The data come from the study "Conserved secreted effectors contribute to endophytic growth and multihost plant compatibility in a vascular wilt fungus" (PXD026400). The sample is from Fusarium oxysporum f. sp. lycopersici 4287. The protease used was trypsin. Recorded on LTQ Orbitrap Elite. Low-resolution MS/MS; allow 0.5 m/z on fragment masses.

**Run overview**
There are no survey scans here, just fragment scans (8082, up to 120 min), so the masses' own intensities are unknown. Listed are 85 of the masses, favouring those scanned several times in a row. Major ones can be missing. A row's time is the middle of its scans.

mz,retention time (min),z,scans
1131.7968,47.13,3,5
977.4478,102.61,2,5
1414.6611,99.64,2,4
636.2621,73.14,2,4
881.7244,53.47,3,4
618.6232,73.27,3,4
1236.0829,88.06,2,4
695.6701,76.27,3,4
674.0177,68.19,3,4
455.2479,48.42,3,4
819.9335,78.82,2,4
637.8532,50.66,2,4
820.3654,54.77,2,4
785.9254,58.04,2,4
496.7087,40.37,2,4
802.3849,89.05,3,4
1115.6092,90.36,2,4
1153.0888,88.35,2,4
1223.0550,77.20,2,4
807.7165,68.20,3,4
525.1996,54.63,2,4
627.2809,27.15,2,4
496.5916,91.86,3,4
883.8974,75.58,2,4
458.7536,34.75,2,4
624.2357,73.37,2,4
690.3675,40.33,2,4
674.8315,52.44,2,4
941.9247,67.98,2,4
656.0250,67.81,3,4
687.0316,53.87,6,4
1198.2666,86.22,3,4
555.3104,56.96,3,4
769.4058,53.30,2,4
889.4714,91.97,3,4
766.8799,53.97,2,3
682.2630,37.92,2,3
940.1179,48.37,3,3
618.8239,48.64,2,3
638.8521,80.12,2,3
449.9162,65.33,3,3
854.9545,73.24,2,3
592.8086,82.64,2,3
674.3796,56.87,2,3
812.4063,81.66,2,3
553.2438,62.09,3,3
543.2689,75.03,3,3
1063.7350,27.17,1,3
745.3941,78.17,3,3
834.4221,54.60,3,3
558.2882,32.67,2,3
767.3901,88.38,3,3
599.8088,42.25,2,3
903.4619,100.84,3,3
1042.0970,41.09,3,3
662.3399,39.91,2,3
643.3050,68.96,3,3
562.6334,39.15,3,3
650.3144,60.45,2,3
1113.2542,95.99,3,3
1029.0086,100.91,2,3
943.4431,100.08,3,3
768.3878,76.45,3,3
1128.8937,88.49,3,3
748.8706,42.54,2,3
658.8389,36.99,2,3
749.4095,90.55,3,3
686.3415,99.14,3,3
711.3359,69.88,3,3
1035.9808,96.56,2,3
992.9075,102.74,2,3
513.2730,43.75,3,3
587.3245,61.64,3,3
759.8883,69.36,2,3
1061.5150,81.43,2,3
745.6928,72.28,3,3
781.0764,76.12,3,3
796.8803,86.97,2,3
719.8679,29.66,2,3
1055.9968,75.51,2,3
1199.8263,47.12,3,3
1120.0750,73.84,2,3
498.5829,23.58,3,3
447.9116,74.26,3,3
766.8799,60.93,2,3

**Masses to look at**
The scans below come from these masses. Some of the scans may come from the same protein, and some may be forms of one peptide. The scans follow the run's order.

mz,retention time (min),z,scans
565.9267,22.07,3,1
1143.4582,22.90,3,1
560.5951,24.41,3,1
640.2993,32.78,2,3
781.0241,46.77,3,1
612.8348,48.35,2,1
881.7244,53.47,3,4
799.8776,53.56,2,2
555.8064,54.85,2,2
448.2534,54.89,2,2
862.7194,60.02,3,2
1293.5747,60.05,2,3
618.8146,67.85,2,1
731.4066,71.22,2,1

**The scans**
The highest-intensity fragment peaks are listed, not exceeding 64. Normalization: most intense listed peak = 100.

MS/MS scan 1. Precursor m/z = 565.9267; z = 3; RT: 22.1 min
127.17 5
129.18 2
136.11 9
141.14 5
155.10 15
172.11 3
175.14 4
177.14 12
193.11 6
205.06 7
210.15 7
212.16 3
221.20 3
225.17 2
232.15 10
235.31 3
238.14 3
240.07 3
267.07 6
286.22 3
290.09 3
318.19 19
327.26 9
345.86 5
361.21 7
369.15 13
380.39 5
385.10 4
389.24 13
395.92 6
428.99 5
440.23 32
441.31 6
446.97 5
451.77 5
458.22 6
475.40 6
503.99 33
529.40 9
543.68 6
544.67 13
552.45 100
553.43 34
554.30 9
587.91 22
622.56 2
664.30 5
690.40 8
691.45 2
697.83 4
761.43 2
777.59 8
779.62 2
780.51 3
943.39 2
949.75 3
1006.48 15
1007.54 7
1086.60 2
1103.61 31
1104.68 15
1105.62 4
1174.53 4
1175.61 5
Fragment matches:
175.14  y1
232.15  y2
369.15  y3
440.23  y4
690.40  y6
389.24  y7^2
475.40  y9^2
1103.61  y11
552.45  y11^2
1174.53  y12
587.91  y12^2
697.83  y14^2
205.06  b2
664.30  b14^2
761.43  b16^2
177.14  a2
503.99  y10^2 or b11^2
1006.48  y10 or b11
136.11  Y immonium
441.31  y4 M+1
691.45  y6 M+1
1104.68  y11 M+1
Sequence: M[+15.9949]GPGYAPGGDSHLAHGR [98%]

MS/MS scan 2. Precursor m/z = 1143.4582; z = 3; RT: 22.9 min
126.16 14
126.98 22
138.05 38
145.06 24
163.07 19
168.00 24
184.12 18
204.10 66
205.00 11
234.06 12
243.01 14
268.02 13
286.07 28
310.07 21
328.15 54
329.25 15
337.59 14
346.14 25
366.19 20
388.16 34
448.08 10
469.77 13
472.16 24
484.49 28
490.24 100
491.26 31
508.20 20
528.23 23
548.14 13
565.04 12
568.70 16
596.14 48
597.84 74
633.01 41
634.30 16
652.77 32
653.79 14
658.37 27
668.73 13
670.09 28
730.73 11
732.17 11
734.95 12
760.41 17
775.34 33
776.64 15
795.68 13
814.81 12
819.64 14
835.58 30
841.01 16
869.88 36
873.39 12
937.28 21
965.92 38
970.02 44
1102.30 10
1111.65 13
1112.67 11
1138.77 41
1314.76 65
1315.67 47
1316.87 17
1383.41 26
Fragment matches: -
Sequence: no reliable match

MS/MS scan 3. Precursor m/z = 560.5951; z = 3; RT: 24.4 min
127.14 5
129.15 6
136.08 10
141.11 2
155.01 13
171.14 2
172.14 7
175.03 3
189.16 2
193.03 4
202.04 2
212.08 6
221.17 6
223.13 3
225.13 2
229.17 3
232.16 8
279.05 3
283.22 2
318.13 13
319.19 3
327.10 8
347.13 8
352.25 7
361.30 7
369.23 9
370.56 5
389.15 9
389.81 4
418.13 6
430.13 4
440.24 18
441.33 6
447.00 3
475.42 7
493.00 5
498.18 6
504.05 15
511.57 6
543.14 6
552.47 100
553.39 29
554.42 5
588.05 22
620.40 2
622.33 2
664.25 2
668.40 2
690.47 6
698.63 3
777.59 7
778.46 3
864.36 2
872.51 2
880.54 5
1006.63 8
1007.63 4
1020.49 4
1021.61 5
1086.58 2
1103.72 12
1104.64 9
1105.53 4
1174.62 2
Compared with scan 1, this peptide measures about 15.99 Da lighter. The peaks in common include scan 1's y4, y6, y7^2, y9^2, y11, y11^2, y12 and y12^2. Moved by the same mass: scan 1's b2 to 189.16.
Fragment matches:
175.03  y1
232.16  y2
369.23  y3
440.24  y4
690.47  y6
777.59  y7
389.15  y7^2
475.42  y9^2
1006.63  y10
504.05  y10^2
1103.72  y11
552.47  y11^2
1174.62  y12
588.05  y12^2
189.16  b2
352.25  y3-NH3
171.14  b2-H2O
136.08  Y immonium
441.33  y4 M+1
778.46  y7 M+1
1007.63  y10 M+1
1104.64  y11 M+1
Sequence: MGPGYAPGGDSHLAHGR [99%]

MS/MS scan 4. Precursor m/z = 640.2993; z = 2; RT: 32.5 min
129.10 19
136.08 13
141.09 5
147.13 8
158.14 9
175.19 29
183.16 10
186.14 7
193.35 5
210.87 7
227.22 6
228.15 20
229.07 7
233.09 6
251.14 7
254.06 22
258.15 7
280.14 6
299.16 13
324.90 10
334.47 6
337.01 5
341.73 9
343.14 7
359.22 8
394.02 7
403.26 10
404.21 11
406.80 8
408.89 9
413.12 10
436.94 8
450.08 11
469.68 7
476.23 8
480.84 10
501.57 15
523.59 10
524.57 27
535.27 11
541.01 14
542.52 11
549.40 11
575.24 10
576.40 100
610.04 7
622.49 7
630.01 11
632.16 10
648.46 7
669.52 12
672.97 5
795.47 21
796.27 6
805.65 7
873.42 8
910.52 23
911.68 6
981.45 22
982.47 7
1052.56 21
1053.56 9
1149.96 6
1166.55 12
Fragment matches:
175.19  y1
403.26  y3
795.47  y6
910.52  y7
981.45  y8
1052.56  y9
1166.55  y10
228.15  b2
299.16  b3
648.46  b6
158.14  y1-NH3
136.08  Y immonium
796.27  y6 M+1
911.68  y7 M+1
982.47  y8 M+1
1053.56  y9 M+1
Sequence: LNAADYNDVER [99%]

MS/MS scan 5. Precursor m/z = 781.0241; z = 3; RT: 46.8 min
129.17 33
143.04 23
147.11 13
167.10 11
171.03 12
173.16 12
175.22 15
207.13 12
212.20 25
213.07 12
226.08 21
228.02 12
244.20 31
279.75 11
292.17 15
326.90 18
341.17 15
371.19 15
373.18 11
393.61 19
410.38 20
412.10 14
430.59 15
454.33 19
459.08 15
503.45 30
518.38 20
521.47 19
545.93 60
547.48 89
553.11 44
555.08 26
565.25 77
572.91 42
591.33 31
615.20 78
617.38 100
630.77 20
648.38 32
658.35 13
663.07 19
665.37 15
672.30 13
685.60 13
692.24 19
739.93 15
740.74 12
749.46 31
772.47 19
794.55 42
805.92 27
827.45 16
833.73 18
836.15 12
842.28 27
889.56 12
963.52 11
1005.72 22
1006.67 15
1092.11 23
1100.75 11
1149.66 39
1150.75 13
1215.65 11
Fragment matches:
147.11  y1
454.33  y4
794.55  y7
1005.72  y9
503.45  y9^2
1149.66  y11
842.28  y16^2
963.52  y18^2
143.04  b2
129.17  y1-H2O
827.45  b9-H2O
1006.67  y9 M+1
1150.75  y11 M+1
Sequence: AADGTNEGEISFGSPNPDKYSGK [99%]

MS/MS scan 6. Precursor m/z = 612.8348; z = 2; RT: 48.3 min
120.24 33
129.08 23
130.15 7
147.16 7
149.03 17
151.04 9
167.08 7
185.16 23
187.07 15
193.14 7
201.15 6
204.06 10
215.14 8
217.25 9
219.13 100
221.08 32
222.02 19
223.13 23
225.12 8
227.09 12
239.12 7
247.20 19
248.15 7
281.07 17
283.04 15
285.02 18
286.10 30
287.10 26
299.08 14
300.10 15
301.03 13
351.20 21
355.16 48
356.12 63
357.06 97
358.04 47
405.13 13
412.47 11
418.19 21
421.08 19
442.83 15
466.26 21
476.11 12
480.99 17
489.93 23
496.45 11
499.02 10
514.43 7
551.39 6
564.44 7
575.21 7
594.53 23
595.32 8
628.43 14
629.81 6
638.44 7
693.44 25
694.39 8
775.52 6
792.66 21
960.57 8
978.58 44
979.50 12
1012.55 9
Fragment matches:
147.16  y1
204.06  y2
351.20  y3
466.26  y4
693.44  y6
792.66  y7
978.58  y9
489.93  y9^2
247.20  b2
129.08  y1-H2O
775.52  y7-NH3
960.57  y9-H2O
514.43  b5-H2O
219.13  a2
694.39  y6 M+1
979.50  y9 M+1
Sequence: FVGEVVKDFGK [99%]

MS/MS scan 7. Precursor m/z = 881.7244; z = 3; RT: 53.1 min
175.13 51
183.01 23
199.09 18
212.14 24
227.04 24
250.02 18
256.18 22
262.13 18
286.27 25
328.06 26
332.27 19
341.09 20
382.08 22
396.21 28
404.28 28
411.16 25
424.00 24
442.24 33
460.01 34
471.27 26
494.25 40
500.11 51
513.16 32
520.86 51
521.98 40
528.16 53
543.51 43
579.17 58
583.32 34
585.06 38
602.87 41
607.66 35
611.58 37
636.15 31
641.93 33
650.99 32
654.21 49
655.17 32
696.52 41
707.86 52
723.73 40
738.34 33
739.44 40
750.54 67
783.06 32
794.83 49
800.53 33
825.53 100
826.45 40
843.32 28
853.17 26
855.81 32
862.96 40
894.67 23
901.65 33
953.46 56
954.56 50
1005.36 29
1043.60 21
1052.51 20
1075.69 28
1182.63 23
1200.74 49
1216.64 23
Fragment matches:
738.34  y7
825.53  y8
953.46  y9
1052.51  y10
855.81  y16^2
1005.36  b11
1216.64  b13
175.13  y1 or b2
262.13  y2 or a3
1182.63  b24-H2O^2 or y11-NH3
826.45  y8 M+1
Sequence: SSDSTPSTGNAPNVEFVQSC[+57.0215]GATSSR [90%]

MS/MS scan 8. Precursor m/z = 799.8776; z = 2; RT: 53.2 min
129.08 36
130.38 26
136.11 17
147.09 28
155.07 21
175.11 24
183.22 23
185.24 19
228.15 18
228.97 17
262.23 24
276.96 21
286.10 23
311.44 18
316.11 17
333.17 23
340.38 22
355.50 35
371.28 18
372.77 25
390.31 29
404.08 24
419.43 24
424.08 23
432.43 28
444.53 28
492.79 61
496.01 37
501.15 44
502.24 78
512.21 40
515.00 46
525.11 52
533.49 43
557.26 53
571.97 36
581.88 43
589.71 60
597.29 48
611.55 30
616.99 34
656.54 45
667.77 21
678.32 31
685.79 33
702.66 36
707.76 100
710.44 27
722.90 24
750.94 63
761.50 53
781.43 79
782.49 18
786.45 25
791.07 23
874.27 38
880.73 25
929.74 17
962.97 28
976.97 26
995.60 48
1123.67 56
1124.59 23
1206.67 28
Fragment matches:
175.11  y1
262.23  y2
333.17  y3
597.29  y5
710.44  y6
781.43  y7
880.73  y8
995.60  y9
1123.67  y11
129.08  b2
316.11  y3-NH3
791.07  prec-H2O^2
136.11  Y immonium
782.49  y7 M+1
1124.59  y11 M+1
Sequence: GAAEM[+15.9949]GADVAITYASR [99%]

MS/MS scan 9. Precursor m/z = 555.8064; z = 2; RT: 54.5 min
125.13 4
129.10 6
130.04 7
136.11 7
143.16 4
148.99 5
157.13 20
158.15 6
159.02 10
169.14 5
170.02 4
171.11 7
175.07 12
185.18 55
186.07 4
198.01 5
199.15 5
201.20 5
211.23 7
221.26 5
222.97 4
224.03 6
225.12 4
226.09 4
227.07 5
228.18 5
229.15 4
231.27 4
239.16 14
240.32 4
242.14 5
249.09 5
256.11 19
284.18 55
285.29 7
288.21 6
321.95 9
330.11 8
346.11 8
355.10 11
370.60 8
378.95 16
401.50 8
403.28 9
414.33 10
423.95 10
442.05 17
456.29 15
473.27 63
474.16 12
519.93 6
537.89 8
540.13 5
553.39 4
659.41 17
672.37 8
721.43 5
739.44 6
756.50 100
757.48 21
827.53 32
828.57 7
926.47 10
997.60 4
Fragment matches:
175.07  y1
473.27  y4
659.41  y5
756.50  y6
378.95  y6^2
827.53  y7
414.33  y7^2
926.47  y8
997.60  y9
185.18  b2
284.18  b3
355.10  b4
456.29  y4-NH3
739.44  y6-NH3
256.11  a3
157.13  a2 or y1-H2O
159.02  W immonium
474.16  y4 M+1
757.48  y6 M+1
828.57  y7 M+1
Sequence: LAVAPWPSNR [99%]

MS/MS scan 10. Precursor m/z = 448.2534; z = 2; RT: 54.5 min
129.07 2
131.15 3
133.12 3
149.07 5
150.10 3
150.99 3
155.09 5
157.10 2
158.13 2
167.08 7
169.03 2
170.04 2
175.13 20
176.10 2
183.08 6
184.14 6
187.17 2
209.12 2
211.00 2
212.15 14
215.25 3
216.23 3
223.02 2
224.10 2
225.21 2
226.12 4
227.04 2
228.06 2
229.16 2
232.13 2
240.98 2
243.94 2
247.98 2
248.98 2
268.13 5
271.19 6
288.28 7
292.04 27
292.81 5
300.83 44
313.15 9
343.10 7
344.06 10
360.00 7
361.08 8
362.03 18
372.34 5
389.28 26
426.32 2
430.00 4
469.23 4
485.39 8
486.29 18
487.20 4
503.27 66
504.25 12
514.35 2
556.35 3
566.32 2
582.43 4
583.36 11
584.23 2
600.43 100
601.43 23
Fragment matches:
175.13  y1
288.28  y2
389.28  y3
503.27  y4
600.43  y5
300.83  y5^2
183.08  b2
157.10  y1-H2O
271.19  y2-NH3
485.39  y4-H2O
486.29  y4-NH3
582.43  y5-H2O
583.36  y5-NH3
155.09  a2
268.13  a3
487.20  y4-NH3 M+1
504.25  y4 M+1
584.23  y5-NH3 M+1
601.43  y5 M+1
Sequence: [-17.0265]-QAIPNTIR [99%]

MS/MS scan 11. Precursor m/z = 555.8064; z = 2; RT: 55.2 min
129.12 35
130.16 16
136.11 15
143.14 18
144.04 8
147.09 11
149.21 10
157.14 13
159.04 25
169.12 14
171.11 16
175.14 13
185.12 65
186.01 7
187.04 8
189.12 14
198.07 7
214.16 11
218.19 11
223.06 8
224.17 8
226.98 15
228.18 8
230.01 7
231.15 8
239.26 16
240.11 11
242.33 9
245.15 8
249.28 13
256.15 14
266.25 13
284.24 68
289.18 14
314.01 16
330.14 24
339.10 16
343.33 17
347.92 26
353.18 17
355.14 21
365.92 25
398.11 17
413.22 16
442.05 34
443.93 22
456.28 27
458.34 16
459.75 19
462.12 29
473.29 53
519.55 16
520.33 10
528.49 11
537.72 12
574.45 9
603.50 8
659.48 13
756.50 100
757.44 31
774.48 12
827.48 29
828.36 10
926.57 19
The same precursor as scan 9. Recurring here: that scan's b3, b4, y1, y4, y5, y6, y7 and y8.
Fragment matches:
175.14  y1
289.18  y2
473.29  y4
659.48  y5
756.50  y6
827.48  y7
926.57  y8
185.12  b2
284.24  b3
355.14  b4
456.28  y4-NH3
266.25  b3-H2O
256.15  a3
157.14  a2 or y1-H2O
159.04  W immonium
757.44  y6 M+1
828.36  y7 M+1
Sequence: LAVAPWPSNR [99%]

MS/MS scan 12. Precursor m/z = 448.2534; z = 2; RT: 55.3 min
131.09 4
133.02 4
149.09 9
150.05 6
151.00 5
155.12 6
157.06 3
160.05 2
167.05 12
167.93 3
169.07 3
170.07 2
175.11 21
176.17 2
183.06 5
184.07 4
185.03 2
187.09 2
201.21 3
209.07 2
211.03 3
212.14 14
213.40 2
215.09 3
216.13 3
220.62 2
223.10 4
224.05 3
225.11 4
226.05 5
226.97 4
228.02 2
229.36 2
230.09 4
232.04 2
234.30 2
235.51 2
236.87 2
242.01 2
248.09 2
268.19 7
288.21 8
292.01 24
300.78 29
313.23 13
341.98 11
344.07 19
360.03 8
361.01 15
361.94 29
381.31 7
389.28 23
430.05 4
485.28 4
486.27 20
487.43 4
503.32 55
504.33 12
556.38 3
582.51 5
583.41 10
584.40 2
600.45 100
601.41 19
Same precursor as scan 10. Shared peaks include scan 10's b2, y1, y2, y3, y4, y5 and y5^2.
Fragment matches:
175.11  y1
288.21  y2
389.28  y3
503.32  y4
600.45  y5
300.78  y5^2
183.06  b2
485.28  y4-H2O
486.27  y4-NH3
583.41  y5-NH3
155.12  a2
268.19  a3
487.43  y4-NH3 M+1
504.33  y4 M+1
584.40  y5-NH3 M+1
601.41  y5 M+1
Sequence: [-17.0265]-QAIPNTIR [99%]

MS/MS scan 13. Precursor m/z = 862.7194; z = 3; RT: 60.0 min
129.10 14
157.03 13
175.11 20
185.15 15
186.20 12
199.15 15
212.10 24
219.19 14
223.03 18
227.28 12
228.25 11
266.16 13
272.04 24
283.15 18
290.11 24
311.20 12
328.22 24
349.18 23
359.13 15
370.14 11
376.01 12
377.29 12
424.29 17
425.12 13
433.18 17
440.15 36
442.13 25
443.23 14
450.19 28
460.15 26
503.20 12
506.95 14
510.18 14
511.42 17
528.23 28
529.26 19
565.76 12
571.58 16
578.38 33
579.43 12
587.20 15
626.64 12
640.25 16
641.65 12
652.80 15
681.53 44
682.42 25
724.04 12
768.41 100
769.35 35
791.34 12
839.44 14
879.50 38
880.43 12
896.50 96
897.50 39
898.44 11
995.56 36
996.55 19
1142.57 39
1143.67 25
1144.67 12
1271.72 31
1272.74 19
Relative to scan 7, the neutral mass is about 57.02 Da lighter. Shifted by that mass: scan 7's y7 to 681.53, y8 to 768.41, y9 to 896.50, y10 to 995.56.
Fragment matches:
578.38  y6
681.53  y7
768.41  y8
896.50  y9
995.56  y10
1142.57  y11
1271.72  y12
791.34  y15^2
290.11  b3
377.29  b4
359.13  b4-H2O
460.15  b5-H2O
175.11  b2 or y1
349.18  y3 or a4
450.19  y4 or a5
579.43  y6 M+1
682.42  y7 M+1
769.35  y8 M+1
897.50  y9 M+1
996.55  y10 M+1
1143.67  y11 M+1
1272.74  y12 M+1
Sequence: SSDSTPSTGNAPNVEFVQSCGATSSR [99%]

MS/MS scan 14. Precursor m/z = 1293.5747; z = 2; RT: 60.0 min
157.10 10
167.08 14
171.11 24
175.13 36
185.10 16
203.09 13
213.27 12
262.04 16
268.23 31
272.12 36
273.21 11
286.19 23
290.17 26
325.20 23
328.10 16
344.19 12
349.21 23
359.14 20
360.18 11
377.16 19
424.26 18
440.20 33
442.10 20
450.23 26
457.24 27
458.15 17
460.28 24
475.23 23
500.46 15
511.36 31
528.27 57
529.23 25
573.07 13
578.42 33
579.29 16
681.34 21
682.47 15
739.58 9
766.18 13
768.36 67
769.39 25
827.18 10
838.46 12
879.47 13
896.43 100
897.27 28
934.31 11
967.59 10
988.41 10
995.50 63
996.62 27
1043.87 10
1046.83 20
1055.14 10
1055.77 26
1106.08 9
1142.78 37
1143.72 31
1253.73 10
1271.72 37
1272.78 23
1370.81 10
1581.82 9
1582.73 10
Same neutral mass as scan 13, in a different charge state and at about the same time. Shared peaks include scan 13's b3, b4, y6, y7, y8, y9, y10 and y12.
Fragment matches:
349.21  y3
450.23  y4
578.42  y6
681.34  y7
768.36  y8
896.43  y9
995.50  y10
1271.72  y12
1370.81  y13
1581.82  y15
827.18  y16^2
1055.14  y21^2
290.17  b3
377.16  b4
934.31  b10
879.47  y9-NH3
272.12  b3-H2O
359.14  b4-H2O
460.28  b5-H2O
988.41  b11-NH3
157.10  b2-H2O or y1-H2O
175.13  y1 or b2
262.04  a3 or y2
579.29  y6 M+1
769.39  y8 M+1
897.27  y9 M+1
996.62  y10 M+1
1272.78  y12 M+1
1582.73  y15 M+1
Sequence: SSDSTPSTGNAPNVEFVQSCGATSSR [99%]

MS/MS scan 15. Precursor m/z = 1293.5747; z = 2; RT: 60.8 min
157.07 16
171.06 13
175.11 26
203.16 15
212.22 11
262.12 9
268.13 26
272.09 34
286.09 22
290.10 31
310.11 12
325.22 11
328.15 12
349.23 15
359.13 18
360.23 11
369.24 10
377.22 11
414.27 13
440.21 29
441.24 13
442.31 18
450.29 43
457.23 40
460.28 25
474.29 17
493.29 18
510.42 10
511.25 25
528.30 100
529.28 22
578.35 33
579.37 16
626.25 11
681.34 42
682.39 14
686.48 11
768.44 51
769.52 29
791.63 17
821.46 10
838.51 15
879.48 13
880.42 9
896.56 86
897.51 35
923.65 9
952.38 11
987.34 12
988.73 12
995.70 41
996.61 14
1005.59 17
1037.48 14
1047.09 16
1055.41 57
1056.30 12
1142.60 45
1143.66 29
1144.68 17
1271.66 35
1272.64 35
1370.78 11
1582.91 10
Same precursor as scan 14. Shared peaks include scan 14's y6, y7, y8, y9, y10, y12, y13 and y21^2.
Fragment matches:
349.23  y3
450.29  y4
578.35  y6
681.34  y7
768.44  y8
896.56  y9
995.70  y10
1142.60  y11
1271.66  y12
1370.78  y13
791.63  y15^2
1055.41  y21^2
290.10  b3
377.22  b4
1005.59  b11
879.48  y9-NH3
157.07  b2-H2O
272.09  b3-H2O
359.13  b4-H2O
460.28  b5-H2O
175.11  b2 or y1
262.12  a3 or y2
579.37  y6 M+1
682.39  y7 M+1
769.52  y8 M+1
880.42  y9-NH3 M+1
897.51  y9 M+1
996.61  y10 M+1
1143.66  y11 M+1
1272.64  y12 M+1
Sequence: SSDSTPSTGNAPNVEFVQSCGATSSR [99%]

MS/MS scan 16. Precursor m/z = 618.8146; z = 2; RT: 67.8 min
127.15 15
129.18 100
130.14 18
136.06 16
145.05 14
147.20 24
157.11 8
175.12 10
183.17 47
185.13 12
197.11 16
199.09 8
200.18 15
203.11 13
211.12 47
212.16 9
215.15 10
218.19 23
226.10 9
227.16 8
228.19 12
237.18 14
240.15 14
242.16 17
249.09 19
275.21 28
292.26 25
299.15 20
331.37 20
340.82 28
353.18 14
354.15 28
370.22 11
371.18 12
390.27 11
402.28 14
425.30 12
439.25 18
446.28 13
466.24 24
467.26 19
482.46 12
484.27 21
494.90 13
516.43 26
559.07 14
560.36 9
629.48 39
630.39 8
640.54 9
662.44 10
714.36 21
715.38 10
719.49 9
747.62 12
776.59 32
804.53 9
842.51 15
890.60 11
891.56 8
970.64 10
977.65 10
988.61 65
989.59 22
Fragment matches:
147.20  y1
218.19  y2
331.37  y3
402.28  y4
516.43  y5
629.48  y6
776.59  y7
890.60  y8
977.65  y9
145.05  b2
129.18  y1-H2O
200.18  y2-H2O
127.15  b2-H2O
242.16  b3-H2O
630.39  y6 M+1
891.56  y8 M+1
Sequence: GSDSNFLNALAK [99%]

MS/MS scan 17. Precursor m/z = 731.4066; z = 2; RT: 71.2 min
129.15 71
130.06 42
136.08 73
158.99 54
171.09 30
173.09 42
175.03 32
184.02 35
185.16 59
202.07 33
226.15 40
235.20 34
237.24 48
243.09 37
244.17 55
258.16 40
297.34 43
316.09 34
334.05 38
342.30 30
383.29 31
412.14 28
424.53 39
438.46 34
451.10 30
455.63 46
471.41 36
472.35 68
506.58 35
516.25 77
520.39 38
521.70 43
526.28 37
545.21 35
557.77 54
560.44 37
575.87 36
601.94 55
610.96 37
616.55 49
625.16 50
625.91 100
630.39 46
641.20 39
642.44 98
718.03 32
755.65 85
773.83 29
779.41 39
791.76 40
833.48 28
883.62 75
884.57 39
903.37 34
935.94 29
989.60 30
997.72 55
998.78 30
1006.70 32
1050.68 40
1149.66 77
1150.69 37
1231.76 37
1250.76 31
Fragment matches:
472.35  y4
642.44  y6
755.65  y7
883.62  y9
997.72  y10
237.24  a2
884.57  y9 M+1
998.78  y10 M+1
Sequence: YTSLNGALVAPLSR [90%]

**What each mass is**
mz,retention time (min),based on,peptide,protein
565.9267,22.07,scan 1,M[+15.9949]GPGYAPGGDSHLAHGR,Uncharacterized protein (A0A0J9VGT1)
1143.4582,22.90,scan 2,unlabelled,-
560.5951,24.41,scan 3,MGPGYAPGGDSHLAHGR,Uncharacterized protein (A0A0J9VGT1)
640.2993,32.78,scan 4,LNAADYNDVER,Oxidoreductase (A0A0J9WL27)
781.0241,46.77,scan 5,AADGTNEGEISFGSPNPDKYSGK,Peptidase A1 domain-containing protein (A0A0J9VX79)
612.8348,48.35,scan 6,FVGEVVKDFGK,Oxidoreductase (A0A0J9WL27)
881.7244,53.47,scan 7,SSDSTPSTGNAPNVEFVQSC[+57.0215]GATSSR,WSC domain-containing protein (A0A0J9UF35)
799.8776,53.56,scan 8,GAAEM[+15.9949]GADVAITYASR,Oxidoreductase (A0A0J9WL27)
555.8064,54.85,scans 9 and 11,LAVAPWPSNR,Uncharacterized protein (A0A0J9VGT1)
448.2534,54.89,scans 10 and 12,[-17.0265]-QAIPNTIR,WSC domain-containing protein (A0A0J9UF35)
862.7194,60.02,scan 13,SSDSTPSTGNAPNVEFVQSCGATSSR,WSC domain-containing protein (A0A0J9UF35)
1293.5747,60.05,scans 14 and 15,SSDSTPSTGNAPNVEFVQSCGATSSR,WSC domain-containing protein (A0A0J9UF35)
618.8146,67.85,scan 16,GSDSNFLNALAK,Peptidase A1 domain-containing protein (A0A0J9VX79)
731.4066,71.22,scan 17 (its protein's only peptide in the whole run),YTSLNGALVAPLSR,Glucose-methanol-choline oxidoreductase N-terminal domain-containing protein (A0A0J9VUN2) (rests on one peptide)

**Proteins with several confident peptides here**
- Scans 1, 3, 9 and 11: 2 peptides of Uncharacterized protein (FOXG_10454, A0A0J9VGT1). These scans cover residues 157-173 and 239-248 of its 344 residues.
- Scans 4, 6 and 8: 3 peptides of Oxidoreductase (FOXG_05657, A0A0J9WL27). These scans cover residues 40-55 and 79-100 of its 312 residues.
- Scans 5 and 16: 2 peptides of Peptidase A1 domain-containing protein (FOXG_13837, A0A0J9VX79). These scans cover residues 233-244 and 260-282 of its 527 residues.
- Scans 7, 10, 12, 13, 14 and 15: 2 peptides of WSC domain-containing protein (FOXG_02477, A0A0J9UF35). These scans cover residues 147-172 and 408-415 of its 706 residues.